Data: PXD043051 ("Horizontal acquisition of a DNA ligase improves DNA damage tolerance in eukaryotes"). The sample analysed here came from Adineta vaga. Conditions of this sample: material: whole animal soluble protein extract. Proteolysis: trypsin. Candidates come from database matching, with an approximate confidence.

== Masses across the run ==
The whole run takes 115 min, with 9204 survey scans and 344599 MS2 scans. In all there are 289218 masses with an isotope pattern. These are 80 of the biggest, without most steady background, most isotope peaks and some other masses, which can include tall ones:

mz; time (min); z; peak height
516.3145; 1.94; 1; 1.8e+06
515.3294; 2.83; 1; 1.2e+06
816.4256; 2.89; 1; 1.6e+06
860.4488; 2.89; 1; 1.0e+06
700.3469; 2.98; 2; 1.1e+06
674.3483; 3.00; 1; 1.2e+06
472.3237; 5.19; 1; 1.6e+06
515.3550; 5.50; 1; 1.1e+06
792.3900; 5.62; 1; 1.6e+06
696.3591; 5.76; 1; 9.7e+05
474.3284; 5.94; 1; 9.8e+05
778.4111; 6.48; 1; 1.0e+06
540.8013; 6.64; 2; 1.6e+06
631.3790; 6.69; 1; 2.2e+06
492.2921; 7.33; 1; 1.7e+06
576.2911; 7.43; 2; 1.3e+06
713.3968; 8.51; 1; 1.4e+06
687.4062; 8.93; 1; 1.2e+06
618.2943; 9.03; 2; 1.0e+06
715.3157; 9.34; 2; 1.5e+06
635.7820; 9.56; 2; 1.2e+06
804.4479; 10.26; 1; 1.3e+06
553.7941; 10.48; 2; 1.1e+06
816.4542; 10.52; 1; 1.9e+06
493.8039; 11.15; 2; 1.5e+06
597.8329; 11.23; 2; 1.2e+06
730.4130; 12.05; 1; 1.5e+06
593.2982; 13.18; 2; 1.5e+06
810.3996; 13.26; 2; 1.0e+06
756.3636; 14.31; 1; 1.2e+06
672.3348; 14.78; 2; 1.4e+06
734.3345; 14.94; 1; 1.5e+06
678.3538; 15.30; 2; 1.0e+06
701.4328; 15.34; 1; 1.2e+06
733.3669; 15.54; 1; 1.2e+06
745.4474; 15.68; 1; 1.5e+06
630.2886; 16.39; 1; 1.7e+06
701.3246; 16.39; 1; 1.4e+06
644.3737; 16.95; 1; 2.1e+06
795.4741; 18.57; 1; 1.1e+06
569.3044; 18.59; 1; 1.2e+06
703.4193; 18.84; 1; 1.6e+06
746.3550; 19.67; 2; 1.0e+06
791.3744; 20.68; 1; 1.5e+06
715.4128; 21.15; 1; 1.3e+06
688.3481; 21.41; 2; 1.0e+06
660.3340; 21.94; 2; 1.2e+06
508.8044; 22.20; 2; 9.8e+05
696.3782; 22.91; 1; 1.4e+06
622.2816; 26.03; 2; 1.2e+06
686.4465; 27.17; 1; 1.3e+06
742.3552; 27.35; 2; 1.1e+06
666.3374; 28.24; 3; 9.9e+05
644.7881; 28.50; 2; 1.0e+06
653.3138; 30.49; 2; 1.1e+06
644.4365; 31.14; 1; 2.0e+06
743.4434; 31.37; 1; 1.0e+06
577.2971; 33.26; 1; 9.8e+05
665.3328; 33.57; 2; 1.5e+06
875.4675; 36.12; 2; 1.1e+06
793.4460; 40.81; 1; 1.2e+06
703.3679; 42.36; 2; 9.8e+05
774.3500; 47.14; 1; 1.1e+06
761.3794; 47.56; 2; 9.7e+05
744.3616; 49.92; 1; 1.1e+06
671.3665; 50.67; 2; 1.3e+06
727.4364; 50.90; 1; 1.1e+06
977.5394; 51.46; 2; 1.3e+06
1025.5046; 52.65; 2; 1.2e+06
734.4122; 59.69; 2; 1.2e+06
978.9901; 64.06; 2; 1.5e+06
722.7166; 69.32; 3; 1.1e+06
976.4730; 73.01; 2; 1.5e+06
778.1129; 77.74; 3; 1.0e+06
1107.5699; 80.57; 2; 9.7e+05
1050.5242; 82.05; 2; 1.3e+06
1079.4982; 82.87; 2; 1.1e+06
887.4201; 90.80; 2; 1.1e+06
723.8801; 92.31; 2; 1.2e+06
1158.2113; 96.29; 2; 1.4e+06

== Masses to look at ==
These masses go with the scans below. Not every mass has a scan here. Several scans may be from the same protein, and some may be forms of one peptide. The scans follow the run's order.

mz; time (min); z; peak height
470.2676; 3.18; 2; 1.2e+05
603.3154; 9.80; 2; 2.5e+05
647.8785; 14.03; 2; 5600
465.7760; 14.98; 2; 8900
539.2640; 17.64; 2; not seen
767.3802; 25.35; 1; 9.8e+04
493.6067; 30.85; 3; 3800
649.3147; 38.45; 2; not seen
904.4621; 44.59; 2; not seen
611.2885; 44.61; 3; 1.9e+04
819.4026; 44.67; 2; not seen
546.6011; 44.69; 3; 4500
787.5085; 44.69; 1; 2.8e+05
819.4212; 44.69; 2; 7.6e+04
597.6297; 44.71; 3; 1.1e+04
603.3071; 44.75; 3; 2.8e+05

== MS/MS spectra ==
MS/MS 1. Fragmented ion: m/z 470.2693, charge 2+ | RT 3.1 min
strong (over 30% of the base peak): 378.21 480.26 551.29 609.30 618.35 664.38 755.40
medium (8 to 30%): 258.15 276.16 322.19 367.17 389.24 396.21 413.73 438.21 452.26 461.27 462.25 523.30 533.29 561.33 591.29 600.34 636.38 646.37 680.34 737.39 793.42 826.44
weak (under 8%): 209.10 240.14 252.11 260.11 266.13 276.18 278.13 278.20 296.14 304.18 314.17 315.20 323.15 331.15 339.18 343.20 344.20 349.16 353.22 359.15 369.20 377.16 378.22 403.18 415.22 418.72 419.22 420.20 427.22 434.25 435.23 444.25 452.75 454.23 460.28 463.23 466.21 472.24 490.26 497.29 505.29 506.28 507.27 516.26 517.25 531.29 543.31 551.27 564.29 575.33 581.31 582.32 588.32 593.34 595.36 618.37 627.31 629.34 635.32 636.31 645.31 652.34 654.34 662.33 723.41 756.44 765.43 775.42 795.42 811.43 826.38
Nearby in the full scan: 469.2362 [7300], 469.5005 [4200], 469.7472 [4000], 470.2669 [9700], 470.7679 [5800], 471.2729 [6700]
Fragment assignments: 618.35 [y6] | 378.21 [y7++] | 551.29 [b6] | 480.26 [b5] | 755.40 [y7] | 664.38 [b7] | 413.73 [y8++] | 367.17 [int(AHGT)] | 452.26 [a5] | 826.44 [y8] | 533.29 [b6-H2O] | 793.42 [b8] | 322.19 [b3] | 561.33 [y5] | 258.15 [y2-H2O] | 523.30 [a6] | 462.25 [b5-H2O] | 600.34 [y6-H2O] | 636.38 [a7] | 646.37 [b7-H2O] | 276.16 [y2] | 461.27 [p-H2O++] | 389.24 [y3] | 737.39 [y7-H2O] | 460.28 [y4] | 369.20 [y7-H2O++] | 765.43 [a8] | 304.18 [b3-H2O] | 266.13 [int(AHG)] | 296.14 [int(HGT)] | 209.10 [int(AH)] | 415.22 [int(TALE)] | 278.13 [int(HGT-H2O)] | 775.42 [b8-H2O] | 314.17 [int(ALE)] | 343.20 [int(GTAL)] | 543.31 [y5-H2O]
Leading candidate: LAHGTALEK, 0.99

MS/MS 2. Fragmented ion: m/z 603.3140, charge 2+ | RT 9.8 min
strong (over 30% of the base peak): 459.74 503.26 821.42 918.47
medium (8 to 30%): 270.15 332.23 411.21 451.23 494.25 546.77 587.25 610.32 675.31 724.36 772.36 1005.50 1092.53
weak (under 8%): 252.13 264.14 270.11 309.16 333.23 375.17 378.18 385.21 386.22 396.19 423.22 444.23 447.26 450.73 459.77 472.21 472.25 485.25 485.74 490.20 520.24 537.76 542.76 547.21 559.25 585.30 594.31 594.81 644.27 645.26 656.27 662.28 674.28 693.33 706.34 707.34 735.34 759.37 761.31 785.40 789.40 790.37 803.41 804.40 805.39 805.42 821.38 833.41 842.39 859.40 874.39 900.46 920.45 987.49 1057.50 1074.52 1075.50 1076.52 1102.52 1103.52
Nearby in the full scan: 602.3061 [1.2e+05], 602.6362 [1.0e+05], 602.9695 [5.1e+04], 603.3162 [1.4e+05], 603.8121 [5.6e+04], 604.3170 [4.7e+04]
Fragment assignments: 459.74 [y8++] | 821.42 [y7] | 918.47 [y8] | 503.26 [y9++] | 1005.50 [y9] | 494.25 [y9-H2O++] | 1092.53 [y10] | 724.36 [y6] | 587.25 [int(PPNYD)] | 675.31 [int(PNYDGK)] | 270.15 [b3-H2O] | 411.21 [y7++] | 546.77 [y10++] | 332.23 [y3] | 610.32 [y5] | 451.23 [y8-NH3++] | 803.41 [y7-H2O] | 450.73 [y8-H2O++] | 900.46 [y8-H2O] | 490.20 [int(PNYD)] | 447.26 [y4] | 594.81 [p-NH3++] | 537.76 [y10-H2O++] | 804.40 [y7-NH3] | 547.21 [int(PNYDG)] | 594.31 [p-H2O++] | 644.27 [int(PPNYDG)] | 987.49 [y9-H2O] | 759.37 [b7] | 309.16 [int(PPN)] | 385.21 [b4] | 375.17 [int(PNY)] | 1074.52 [y10-H2O] | 707.34 [y6-NH3] | 1075.50 [y10-NH3] | 874.39 [b8]
Leading candidate: LSSPPNYDGKK, 0.99

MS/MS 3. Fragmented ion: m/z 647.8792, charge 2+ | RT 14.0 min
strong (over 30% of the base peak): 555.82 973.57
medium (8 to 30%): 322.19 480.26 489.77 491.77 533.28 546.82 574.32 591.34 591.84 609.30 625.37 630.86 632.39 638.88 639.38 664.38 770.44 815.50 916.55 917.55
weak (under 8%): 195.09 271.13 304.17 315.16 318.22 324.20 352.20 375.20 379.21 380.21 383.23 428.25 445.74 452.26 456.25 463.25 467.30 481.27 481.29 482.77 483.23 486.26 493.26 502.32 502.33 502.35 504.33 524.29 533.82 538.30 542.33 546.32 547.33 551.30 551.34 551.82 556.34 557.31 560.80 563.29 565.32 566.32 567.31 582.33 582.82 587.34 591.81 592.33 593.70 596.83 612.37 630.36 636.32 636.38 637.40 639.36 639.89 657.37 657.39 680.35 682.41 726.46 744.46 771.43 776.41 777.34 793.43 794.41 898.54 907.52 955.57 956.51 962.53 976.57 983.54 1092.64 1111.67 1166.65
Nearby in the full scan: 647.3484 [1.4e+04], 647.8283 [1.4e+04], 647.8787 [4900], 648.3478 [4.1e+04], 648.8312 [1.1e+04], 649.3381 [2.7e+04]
Against scan 1, the neutral mass is about 355.22 Da heavier. Recurring here: that scan's b3, b5, b6, b7 and b8. Shifted by that mass, divided by the ion's charge: scan 1's y3 to 744.46 (y6 here), y4 to 815.50 (y7 here), y5 to 916.55 (y8 here), y6 to 973.57 (y9 here), y7++ to 555.82 (y10++ here).
Fragment assignments: 555.82 [y10++] | 973.57 [y9] | 546.82 [y10-H2O++] | 639.38 [p-H2O++ M+1] | 591.84 [y11++ M+1] | 480.26 [b5] | 638.88 [p-H2O++] | 591.34 [y11++] | 322.19 [b3] | 815.50 [y7] | 533.28 [b6-H2O] | 664.38 [b7] | 916.55 [y8] | 489.77 [b9++] | 744.46 [y6] | 898.54 [y8-H2O] | 639.36 [p-NH3++] | 502.33 [y4] | 582.33 [y11-H2O++] | 566.32 [b11-NH3++] | 636.38 [a7] | 955.57 [y9-H2O] | 195.09 [int(HG)] | 551.30 [b6] | 582.82 [y11-NH3++] | 315.16 [int(EK(+57.02))] | 793.43 [b8] | 546.32 [b10++] | 379.21 [b4] | 428.25 [int(LEK(+57.02))]
Leading candidate: LAHGTALEK(+57.02)LGK, 0.90

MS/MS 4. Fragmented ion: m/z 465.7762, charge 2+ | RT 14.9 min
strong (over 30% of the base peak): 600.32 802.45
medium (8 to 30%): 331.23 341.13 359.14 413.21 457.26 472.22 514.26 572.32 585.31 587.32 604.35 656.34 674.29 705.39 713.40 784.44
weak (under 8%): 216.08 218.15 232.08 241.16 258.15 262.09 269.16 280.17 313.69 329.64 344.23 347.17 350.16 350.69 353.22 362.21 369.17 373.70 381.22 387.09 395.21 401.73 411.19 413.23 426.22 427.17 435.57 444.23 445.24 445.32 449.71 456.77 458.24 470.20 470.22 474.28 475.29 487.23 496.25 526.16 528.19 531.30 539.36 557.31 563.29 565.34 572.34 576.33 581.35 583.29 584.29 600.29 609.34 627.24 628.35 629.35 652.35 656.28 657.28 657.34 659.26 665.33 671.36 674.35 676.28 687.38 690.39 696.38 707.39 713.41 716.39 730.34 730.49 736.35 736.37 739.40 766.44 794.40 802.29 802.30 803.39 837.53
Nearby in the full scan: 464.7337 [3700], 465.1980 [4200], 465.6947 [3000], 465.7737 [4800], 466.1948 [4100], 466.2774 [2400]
Fragment assignments: 802.45 [y7] | 600.32 [b5] | 705.39 [y6] | 585.31 [int(PTC(+57.02)IL)] | 784.44 [b7] | 472.22 [int(PTC(+57.02)I)] | 457.26 [p-NH3++] | 656.34 [int(PTC(+57.02)ILA)] | 359.14 [int(PTC(+57.02))] | 604.35 [y5] | 713.40 [b6] | 331.23 [y3] | 587.32 [y5-NH3] | 572.32 [a5] | 687.38 [y6-H2O] | 218.15 [y2] | 583.29 [b5-NH3] | 401.73 [y7++] | 487.23 [b4] | 470.20 [b4-NH3] | 696.38 [b6-NH3] | 458.24 [int(C(+57.02)ILA)] | 456.77 [p-H2O++]
Leading candidate: KPTC(+57.02)ILAK, 0.99

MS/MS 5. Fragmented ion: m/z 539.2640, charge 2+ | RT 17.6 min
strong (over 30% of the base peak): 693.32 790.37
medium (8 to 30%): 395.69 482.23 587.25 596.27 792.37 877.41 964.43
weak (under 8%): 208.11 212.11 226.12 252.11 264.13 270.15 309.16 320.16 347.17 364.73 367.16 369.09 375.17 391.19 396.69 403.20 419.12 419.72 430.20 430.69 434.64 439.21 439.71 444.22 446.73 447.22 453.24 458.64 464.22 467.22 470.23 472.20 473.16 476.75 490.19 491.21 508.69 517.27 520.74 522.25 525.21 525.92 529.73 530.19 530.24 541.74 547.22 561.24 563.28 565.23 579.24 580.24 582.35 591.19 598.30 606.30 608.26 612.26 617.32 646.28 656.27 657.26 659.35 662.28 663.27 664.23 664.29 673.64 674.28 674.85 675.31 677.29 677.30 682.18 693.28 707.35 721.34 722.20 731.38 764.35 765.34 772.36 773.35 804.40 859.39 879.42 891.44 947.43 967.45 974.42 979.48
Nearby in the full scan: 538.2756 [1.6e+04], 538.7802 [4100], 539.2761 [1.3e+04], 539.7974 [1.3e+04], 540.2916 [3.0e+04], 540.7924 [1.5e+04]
Relative to scan 2, the neutral mass is about 128.10 Da lighter. Moved by the same mass, divided by the ion's charge: that scan's y5 to 482.23 (y4 here), y6 to 596.27 (y5 here), y7 to 693.32 (y6 here), y7++ to 347.17 (y6++ here), y8 to 790.37 (y7 here).
Fragment assignments: 693.32 [y6] | 790.37 [y7] | 877.41 [y8] | 964.43 [y9] | 395.69 [y7++] | 587.25 [int(PPNYD)] | 596.27 [y5] | 482.23 [y4] | 675.31 [y6-H2O] | 375.17 [int(PNY)] | 439.71 [y8++ M+1] | 430.20 [y8-H2O++] | 439.21 [y8++] | 772.36 [y7-H2O] | 490.19 [int(PNYD)] | 270.15 [b3-H2O] | 579.24 [y5-NH3] | 859.39 [y8-H2O] | 773.35 [y7-NH3] | 347.17 [y6++] | 464.22 [y4-H2O] | 212.11 [int(PN)] | 430.69 [y8-NH3++]
Leading candidate: LSSPPNYDGK, 0.95

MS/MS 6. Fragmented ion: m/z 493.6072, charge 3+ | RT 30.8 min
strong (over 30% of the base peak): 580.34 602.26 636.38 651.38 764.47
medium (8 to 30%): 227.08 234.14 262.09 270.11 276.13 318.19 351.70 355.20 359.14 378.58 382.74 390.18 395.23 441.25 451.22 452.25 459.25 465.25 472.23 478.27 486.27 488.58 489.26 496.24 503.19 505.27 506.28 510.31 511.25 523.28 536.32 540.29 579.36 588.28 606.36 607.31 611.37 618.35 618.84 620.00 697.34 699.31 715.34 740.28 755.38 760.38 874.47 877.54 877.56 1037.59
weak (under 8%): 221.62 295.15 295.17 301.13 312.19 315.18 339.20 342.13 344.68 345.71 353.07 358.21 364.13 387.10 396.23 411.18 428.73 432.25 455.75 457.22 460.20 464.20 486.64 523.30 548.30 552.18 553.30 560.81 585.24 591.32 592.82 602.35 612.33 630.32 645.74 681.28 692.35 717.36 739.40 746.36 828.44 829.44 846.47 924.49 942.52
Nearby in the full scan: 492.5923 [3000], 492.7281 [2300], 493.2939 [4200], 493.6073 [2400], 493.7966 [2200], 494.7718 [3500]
Fragment assignments: 651.38 [y5] | 764.47 [y6] | 602.26 [b5] | 580.34 [y4] | 877.56 [y7] | 618.35 [y10++] | 395.23 [y3] | 1037.59 [y8] | 472.23 [int(PTC(+57.02)I)] | 382.74 [y6++] | 715.34 [b6] | 359.14 [int(PTC(+57.02))] | 697.34 [b6-H2O] | 358.21 [int(AK(+57.02)T)] | 585.24 [b5-NH3] | 560.81 [y9-H2O++] | 828.44 [b7] | 221.62 [b4++]
Leading candidate: DKPTC(+57.02)ILAK(+57.02)TFK, 0.60; or DKPTC(+57.02)ILAKTFK(+57.02), 0.10

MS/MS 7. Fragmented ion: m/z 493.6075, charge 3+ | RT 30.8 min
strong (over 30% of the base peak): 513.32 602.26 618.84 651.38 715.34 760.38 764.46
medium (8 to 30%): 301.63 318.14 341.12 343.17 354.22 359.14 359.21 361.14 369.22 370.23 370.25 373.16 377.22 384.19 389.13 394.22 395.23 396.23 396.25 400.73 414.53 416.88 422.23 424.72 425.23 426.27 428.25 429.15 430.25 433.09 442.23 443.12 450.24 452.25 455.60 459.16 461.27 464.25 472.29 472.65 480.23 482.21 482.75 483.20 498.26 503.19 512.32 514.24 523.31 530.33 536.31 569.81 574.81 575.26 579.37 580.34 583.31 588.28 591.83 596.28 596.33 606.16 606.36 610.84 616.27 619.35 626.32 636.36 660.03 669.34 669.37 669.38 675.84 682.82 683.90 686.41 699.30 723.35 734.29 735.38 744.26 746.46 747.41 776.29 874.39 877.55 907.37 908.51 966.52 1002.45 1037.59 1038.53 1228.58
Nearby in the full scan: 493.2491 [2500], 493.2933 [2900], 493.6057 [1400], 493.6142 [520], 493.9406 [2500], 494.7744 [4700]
Fragment assignments: 651.38 [y5] | 764.46 [y6] | 715.34 [b6] | 602.26 [b5] | 877.55 [y7] | 580.34 [y4] | 1037.59 [y8] | 301.63 [b5++] | 746.46 [y6-H2O] | 442.23 [b4] | 395.23 [y3] | 569.81 [y9++] | 377.22 [y3-H2O] | 370.25 [int(LAK(+57.02))]
Leading candidate: DKPTC(+57.02)ILAK(+57.02)TFK, 0.65; or DKPTC(+57.02)ILAKTFK(+57.02), 0.05

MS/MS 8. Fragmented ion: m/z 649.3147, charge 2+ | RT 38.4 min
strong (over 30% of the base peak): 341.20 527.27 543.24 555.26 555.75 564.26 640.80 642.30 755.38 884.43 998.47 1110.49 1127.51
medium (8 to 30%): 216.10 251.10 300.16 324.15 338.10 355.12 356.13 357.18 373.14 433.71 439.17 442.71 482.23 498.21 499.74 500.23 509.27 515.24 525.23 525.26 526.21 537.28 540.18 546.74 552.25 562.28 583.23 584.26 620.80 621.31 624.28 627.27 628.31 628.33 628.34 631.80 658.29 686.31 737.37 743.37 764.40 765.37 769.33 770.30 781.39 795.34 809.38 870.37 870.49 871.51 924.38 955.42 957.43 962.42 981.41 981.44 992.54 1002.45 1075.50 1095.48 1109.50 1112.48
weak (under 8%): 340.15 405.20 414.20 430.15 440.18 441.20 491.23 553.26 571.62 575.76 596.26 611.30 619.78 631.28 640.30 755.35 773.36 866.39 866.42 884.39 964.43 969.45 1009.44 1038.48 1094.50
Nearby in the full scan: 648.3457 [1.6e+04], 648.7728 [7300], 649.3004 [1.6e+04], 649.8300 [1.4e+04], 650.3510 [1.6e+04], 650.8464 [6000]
Fragment assignments: 998.47 [y8] | 755.38 [y6] | 1127.51 [y9] | 642.30 [y5] | 564.26 [y9++] | 884.43 [y7] | 555.75 [y9-NH3++] | 640.80 [p-NH3++] | 543.24 [b5] | 1110.49 [y9-NH3] | 527.27 [y4] | 341.20 [y3] | 555.26 [y9-H2O++] | 981.44 [y8-NH3] | 1109.50 [y9-H2O] | 499.74 [y8++] | 433.71 [y7-H2O++] | 526.21 [b5-NH3] | 621.31 [y10++ M+1] | 324.15 [int(WH)] | 620.80 [y10++] | 737.37 [y6-H2O] | 373.14 [int(ENE)] | 525.23 [b5-H2O] | 439.17 [int(DWH)] | 957.43 [b8] | 355.12 [int(ENE-H2O)] | 624.28 [y5-H2O] | 442.71 [y7++] | 300.16 [b3] | 640.30 [p-H2O++] | 414.20 [b4] | 491.23 [y8-NH3++] | 866.42 [y7-H2O] | 1094.50 [b9]
Leading candidate: GIENELDWHGK, 0.99

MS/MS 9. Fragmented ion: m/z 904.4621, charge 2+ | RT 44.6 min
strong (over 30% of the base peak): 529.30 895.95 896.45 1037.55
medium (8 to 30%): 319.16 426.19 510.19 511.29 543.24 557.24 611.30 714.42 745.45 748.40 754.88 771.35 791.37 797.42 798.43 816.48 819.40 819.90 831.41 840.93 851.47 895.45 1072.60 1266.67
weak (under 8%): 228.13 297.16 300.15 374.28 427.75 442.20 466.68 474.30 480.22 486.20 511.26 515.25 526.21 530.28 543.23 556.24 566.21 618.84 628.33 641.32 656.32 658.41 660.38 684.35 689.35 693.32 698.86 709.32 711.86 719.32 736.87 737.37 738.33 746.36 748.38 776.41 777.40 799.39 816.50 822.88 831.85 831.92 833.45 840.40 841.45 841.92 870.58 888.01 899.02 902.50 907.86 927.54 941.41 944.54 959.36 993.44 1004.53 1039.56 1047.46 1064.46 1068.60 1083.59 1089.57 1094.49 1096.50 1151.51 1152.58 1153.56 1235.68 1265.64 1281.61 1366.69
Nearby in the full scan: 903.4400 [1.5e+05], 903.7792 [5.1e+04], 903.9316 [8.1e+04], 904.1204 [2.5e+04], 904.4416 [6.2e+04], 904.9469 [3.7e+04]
Compared with scan 8, this peptide measures about 510.29 Da heavier. Shared peaks include scan 8's b3, b5 and b9. Shifted by that mass, divided by the ion's charge: scan 8's y3 to 851.47 (y8 here), y4 to 1037.55 (y9 here), y5 to 1152.58 (y10 here), y8++ to 754.88 (y13++ here), y9++ to 819.40 (y14++ here).
Fragment assignments: 529.30 [y5] | 895.95 [p-NH3++] | 1037.55 [y9] | 714.42 [y7] | 851.47 [y8] | 819.90 [y14++ M+1] | 831.41 [b15++] | 771.35 [b7] | 754.88 [y13++] | 895.45 [p-H2O++] | 819.40 [y14++] | 511.29 [y5-H2O] | 319.16 [y3] | 543.24 [b5] | 300.15 [b3] | 689.35 [y12-NH3++] | 1152.58 [y10] | 833.45 [y8-H2O] | 1094.49 [b9] | 515.25 [a5] | 1151.51 [b10] | 746.36 [y13-NH3++] | 656.32 [b6] | 628.33 [a6] | 822.88 [b15-NH3++] | 526.21 [b5-NH3] | 736.87 [b13-NH3++] | 1265.64 [y11]
Leading candidate: GIENELDWHGKPLGDK, 0.90

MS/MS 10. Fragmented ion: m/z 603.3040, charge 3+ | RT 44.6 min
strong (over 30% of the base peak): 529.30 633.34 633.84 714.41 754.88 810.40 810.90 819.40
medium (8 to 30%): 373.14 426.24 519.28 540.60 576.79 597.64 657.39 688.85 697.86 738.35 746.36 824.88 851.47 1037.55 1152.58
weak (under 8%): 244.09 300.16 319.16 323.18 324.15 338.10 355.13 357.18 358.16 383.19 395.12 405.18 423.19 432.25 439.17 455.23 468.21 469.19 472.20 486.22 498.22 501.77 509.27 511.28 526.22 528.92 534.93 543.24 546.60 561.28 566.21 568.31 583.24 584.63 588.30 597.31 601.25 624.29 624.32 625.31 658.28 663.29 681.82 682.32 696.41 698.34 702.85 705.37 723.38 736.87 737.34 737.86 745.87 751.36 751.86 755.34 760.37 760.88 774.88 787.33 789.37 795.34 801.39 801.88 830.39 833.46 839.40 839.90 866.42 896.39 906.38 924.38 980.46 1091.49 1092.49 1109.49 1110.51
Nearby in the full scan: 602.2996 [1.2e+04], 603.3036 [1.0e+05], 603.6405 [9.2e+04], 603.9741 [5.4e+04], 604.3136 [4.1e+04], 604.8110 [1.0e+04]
Same neutral mass as scan 9, in a different charge state and at about the same time. Recurring here: scan 9's y3, y5, y7, y8, y9, y10, y13++ and y14++.
Fragment assignments: 819.40 [y14++] | 754.88 [y13++] | 810.90 [y14-H2O++ M+1] | 529.30 [y5] | 714.41 [y7] | 810.40 [y14-H2O++] | 633.84 [y11++ M+1] | 633.34 [y11++] | 697.86 [y12++] | 576.79 [y10++] | 851.47 [y8] | 519.28 [y9++] | 746.36 [y13-NH3++] | 1037.55 [y9] | 373.14 [int(ENE)] | 426.24 [y8++] | 1152.58 [y10] | 688.85 [y12-H2O++] | 657.39 [y6] | 319.16 [y3] | 543.24 [b5] | 472.20 [int(NELD)] | 355.13 [int(ENE-H2O)] | 300.16 [b3] | 745.87 [y13-H2O++] | 546.60 [y14+++] | 486.22 [int(IENE)] | 383.19 [int(PLGD)] | 624.32 [y11-H2O++] | 244.09 [int(EN)] | 526.22 [b5-NH3] | 432.25 [y4] | 696.41 [y7-H2O] | 357.18 [int(IEN)] | 833.46 [y8-H2O] | 439.17 [int(DWH)] | 736.87 [b13-NH3++] | 324.15 [int(WH)] | 323.18 [int(HGK)] | 509.27 [int(WHGK)] | 358.16 [int(ELD)]
Leading candidate: GIENELDWHGKPLGDK, 0.99

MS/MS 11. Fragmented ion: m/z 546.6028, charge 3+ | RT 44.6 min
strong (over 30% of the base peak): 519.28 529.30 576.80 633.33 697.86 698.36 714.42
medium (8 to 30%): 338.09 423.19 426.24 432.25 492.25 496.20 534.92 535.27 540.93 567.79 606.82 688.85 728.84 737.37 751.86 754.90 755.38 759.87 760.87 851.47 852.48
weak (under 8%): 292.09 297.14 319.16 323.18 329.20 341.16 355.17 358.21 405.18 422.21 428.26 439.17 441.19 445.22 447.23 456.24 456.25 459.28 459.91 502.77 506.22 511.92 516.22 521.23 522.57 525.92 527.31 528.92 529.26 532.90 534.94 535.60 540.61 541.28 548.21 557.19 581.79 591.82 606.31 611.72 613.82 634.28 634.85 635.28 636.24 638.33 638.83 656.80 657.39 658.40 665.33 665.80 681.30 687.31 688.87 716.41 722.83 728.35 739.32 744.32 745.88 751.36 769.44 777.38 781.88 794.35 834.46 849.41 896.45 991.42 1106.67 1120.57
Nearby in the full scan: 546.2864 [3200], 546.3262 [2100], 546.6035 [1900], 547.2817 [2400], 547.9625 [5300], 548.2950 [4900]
Against scan 10, the neutral mass is about 170.10 Da lighter. Shared peaks include scan 10's y6, y7, y8, y8++, y9++, y10++, y11++ and y12++.
Fragment assignments: 576.80 [y10++] | 529.30 [y5] | 519.28 [y9++] | 714.42 [y7] | 633.33 [y11++] | 698.36 [y12++ M+1] | 697.86 [y12++] | 688.85 [y12-H2O++] | 852.48 [y8 M+1] | 851.47 [y8] | 426.24 [y8++] | 540.93 [p-NH3+++] | 567.79 [y10-H2O++] | 432.25 [y4] | 329.20 [y6++] | 319.16 [y3] | 439.17 [int(DWH)] | 745.88 [y13-H2O++] | 540.61 [p-H2O+++] | 834.46 [y8-NH3] | 657.39 [y6]
Leading candidate: ENELDWHGKPLGDK, 0.99

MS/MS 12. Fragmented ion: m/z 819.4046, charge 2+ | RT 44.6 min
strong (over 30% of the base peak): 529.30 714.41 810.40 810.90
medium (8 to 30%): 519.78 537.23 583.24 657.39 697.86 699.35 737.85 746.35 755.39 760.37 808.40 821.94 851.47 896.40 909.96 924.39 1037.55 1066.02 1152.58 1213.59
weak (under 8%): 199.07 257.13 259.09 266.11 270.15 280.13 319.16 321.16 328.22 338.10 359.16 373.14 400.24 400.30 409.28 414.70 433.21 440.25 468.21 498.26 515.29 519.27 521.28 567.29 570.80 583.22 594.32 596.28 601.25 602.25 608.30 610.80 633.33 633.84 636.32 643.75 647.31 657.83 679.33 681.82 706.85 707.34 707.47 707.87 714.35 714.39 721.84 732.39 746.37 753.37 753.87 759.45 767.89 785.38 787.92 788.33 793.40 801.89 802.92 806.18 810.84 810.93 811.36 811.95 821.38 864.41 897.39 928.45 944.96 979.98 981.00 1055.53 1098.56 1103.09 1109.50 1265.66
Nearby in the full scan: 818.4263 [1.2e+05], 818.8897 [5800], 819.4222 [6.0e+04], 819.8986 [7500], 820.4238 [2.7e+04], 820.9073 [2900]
The same neutral mass as scan 11, at another charge and at about the same time. Recurring here: scan 11's y3, y5, y6, y7, y8, y9++, y11++ and y12++.
Fragment assignments: 810.90 [p-NH3++] | 810.40 [p-H2O++] | 529.30 [y5] | 714.41 [y7] | 851.47 [y8] | 746.35 [b13++] | 657.39 [y6] | 1152.58 [y10] | 1037.55 [y9] | 697.86 [y12++] | 924.39 [b7] | 583.24 [b5-H2O] | 1109.50 [b9] | 746.37 [y13-NH3++] | 633.33 [y11++] | 373.14 [b3] | 1265.66 [y11] | 519.27 [y9++] | 319.16 [y3] | 601.25 [b5] | 468.21 [b4-H2O]
Leading candidate: ENELDWHGKPLGDK, 0.99

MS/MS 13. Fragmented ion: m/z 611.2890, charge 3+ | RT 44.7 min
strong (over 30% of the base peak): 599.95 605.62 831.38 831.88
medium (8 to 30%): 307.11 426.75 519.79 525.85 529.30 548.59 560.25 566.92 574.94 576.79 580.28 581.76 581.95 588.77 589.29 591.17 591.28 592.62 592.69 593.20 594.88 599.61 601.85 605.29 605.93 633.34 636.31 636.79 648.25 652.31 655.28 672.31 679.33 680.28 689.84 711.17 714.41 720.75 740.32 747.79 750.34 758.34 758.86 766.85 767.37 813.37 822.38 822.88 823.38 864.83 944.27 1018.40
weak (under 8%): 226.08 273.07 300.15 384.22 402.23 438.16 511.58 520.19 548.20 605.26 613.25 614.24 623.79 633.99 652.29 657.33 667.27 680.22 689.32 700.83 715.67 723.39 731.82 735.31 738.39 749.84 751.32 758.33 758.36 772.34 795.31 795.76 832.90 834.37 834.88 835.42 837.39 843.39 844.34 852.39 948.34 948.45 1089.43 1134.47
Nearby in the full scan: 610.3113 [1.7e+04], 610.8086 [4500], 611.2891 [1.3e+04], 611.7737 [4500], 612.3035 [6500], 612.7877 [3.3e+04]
Relative to scan 9, the neutral mass is about 23.94 Da heavier. Recurring here: that scan's b3, y5 and y7. Moved by the same mass, divided by the ion's charge: that scan's b15++ to 843.39, y13++ to 766.85, y14++ to 831.38.
Fragment assignments: 831.88 [y14++ M+1] | 605.62 [p-NH3+++] | 831.38 [y14++] | 823.38 [y14-NH3++ M+1] | 714.41 [y7] | 529.30 [y5] | 766.85 [y13++] | 822.88 [y14-NH3++] | 605.29 [p-H2O+++] | 822.38 [y14-H2O++] | 680.28 [b6] | 758.34 [y13-NH3++] | 633.34 [y11++] | 576.79 [y10++] | 300.15 [b3] | 834.88 [b15-NH3++] | 795.31 [b7] | 700.83 [b12++] | 652.29 [b11++] | 834.37 [b15-H2O++] | 843.39 [b15++] | 511.58 [y13+++]
Leading candidate: GIENELDWHGKPLGDK and an aluminium ion in place of three protons (+23.958 Da), position not fixed by the fragments, 0.90

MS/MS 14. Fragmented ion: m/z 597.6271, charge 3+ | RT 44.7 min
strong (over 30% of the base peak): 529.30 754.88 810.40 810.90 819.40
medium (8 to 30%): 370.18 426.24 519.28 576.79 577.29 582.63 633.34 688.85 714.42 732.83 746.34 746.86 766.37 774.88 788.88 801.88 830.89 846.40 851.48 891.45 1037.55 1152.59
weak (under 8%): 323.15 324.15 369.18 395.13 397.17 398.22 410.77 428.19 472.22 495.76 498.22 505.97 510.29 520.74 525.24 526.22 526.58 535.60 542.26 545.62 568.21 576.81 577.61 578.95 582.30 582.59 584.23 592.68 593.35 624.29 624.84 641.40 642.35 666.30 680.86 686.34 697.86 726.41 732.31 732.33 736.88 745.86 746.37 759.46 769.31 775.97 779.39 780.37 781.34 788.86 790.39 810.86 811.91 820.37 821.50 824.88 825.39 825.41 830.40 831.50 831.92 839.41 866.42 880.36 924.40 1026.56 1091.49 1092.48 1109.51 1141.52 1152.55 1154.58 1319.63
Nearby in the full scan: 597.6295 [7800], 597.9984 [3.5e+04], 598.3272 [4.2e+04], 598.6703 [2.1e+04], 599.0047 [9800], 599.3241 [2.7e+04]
Fragment assignments: none
Leading candidate: none found

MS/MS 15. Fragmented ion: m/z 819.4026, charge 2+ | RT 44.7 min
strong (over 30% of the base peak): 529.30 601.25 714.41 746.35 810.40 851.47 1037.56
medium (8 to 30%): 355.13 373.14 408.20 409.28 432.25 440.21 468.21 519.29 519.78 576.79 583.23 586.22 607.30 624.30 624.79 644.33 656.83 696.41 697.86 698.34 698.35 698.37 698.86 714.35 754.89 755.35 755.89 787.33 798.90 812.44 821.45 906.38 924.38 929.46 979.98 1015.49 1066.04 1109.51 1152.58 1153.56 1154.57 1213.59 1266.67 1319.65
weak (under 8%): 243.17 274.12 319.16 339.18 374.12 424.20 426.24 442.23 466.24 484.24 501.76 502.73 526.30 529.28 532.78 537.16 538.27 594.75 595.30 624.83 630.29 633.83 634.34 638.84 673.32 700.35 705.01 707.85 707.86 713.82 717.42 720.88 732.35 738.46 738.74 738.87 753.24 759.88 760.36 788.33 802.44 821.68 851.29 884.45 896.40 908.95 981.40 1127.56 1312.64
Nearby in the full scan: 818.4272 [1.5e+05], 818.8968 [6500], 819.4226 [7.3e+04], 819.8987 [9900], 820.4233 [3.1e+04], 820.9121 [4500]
Same precursor as scan 12 and at about the same time. Shared peaks include that scan's y3, y5, y7, y8, y9, y9++, y10 and y12++.
Fragment assignments: 529.30 [y5] | 810.40 [p-H2O++] | 714.41 [y7] | 851.47 [y8] | 1037.56 [y9] | 601.25 [b5] | 746.35 [b13++] | 924.38 [b7] | 1109.51 [b9] | 754.89 [y13++] | 583.23 [b5-H2O] | 1152.58 [y10] | 787.33 [b6] | 355.13 [b3-H2O] | 576.79 [y10++] | 468.21 [b4-H2O] | 519.29 [y9++] | 373.14 [b3] | 697.86 [y12++] | 432.25 [y4] | 696.41 [y7-H2O] | 906.38 [b7-H2O] | 1319.65 [b11] | 624.83 [y11-NH3++] | 896.40 [a7] | 981.40 [b8] | 426.24 [y8++] | 319.16 [y3]
Leading candidate: ENELDWHGKPLGDK, 0.99

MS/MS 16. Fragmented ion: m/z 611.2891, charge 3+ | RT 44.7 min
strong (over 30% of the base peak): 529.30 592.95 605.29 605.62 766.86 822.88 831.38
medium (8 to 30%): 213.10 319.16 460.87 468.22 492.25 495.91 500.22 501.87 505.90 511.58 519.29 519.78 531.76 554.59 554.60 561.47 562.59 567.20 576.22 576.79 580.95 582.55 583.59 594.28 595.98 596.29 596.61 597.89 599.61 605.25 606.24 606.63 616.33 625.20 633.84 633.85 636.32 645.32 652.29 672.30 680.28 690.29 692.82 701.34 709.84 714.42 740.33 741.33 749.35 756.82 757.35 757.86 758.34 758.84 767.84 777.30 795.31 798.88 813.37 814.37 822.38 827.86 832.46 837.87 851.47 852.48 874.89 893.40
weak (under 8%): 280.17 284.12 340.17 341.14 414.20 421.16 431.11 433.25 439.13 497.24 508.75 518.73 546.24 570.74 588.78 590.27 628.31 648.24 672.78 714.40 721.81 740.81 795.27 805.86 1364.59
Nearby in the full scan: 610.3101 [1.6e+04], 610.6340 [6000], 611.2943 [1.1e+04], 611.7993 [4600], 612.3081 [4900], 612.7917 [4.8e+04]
The same precursor as scan 13 and at about the same time. Recurring here: that scan's b6, b7, b11++, y5, y7, y10++, y13++ and y14++.
Fragment assignments: 605.62 [p-NH3+++] | 831.38 [y14++] | 529.30 [y5] | 605.29 [p-H2O+++] | 822.88 [y14-NH3++] | 766.86 [y13++] | 822.38 [y14-H2O++] | 652.29 [b11++] | 576.79 [y10++] | 714.42 [y7] | 795.31 [b7] | 757.86 [y13-H2O++] | 680.28 [b6] | 319.16 [y3] | 519.29 [y9++] | 757.35 [b13++] | 758.84 [y13-NH3++ M+1] | 554.59 [y14+++] | 567.20 [b5] | 851.47 [y8] | 709.84 [y12++] | 758.34 [y13-NH3++] | 777.30 [b7-H2O] | 414.20 [b4]
Leading candidate: GIENELDWHGKPLGDK + an aluminium ion in place of three protons (+23.958 Da) (site open), 0.90

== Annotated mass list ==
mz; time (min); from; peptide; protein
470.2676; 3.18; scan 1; LAHGTALEK; transketolase (A0A814S290)
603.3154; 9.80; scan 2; LSSPPNYDGKK; transketolase (A0A814S290)
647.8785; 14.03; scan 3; LAHGTALEK(+57.02)LGK; transketolase (A0A814S290)
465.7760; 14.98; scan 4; KPTC(+57.02)ILAK; transketolase (A0A814S290)
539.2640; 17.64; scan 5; LSSPPNYDGK; transketolase (A0A814S290)
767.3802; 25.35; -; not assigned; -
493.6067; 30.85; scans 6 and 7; DKPTC(+57.02)ILAK(+57.02)TFK (uncertain); transketolase (A0A814S290), if the peptide is right
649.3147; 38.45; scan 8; GIENELDWHGK; transketolase (A0A814S290)
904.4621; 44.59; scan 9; GIENELDWHGKPLGDK; transketolase (A0A814S290)
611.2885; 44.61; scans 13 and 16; GIENELDWHGKPLGDK + an aluminium ion in place of three protons (+23.958 Da) (site open); transketolase (A0A814S290)
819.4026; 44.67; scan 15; ENELDWHGKPLGDK; transketolase (A0A814S290)
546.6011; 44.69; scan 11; ENELDWHGKPLGDK; transketolase (A0A814S290)
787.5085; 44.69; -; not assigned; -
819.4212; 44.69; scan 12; ENELDWHGKPLGDK; transketolase (A0A814S290)
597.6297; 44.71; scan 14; not assigned; -
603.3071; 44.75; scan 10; GIENELDWHGKPLGDK; transketolase (A0A814S290)

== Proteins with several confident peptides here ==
- Scans 1, 2, 3, 4, 5, 8, 9, 10, 11, 12, 13, 15 and 16: 8 peptides of transketolase (XAT740_LOCUS20457, A0A814S290, Adineta ricciae). These scans cover residues 232-239, 248-263, 303-313 and 319-330 of its 620 residues. Scans 6 and 7 may belong here too.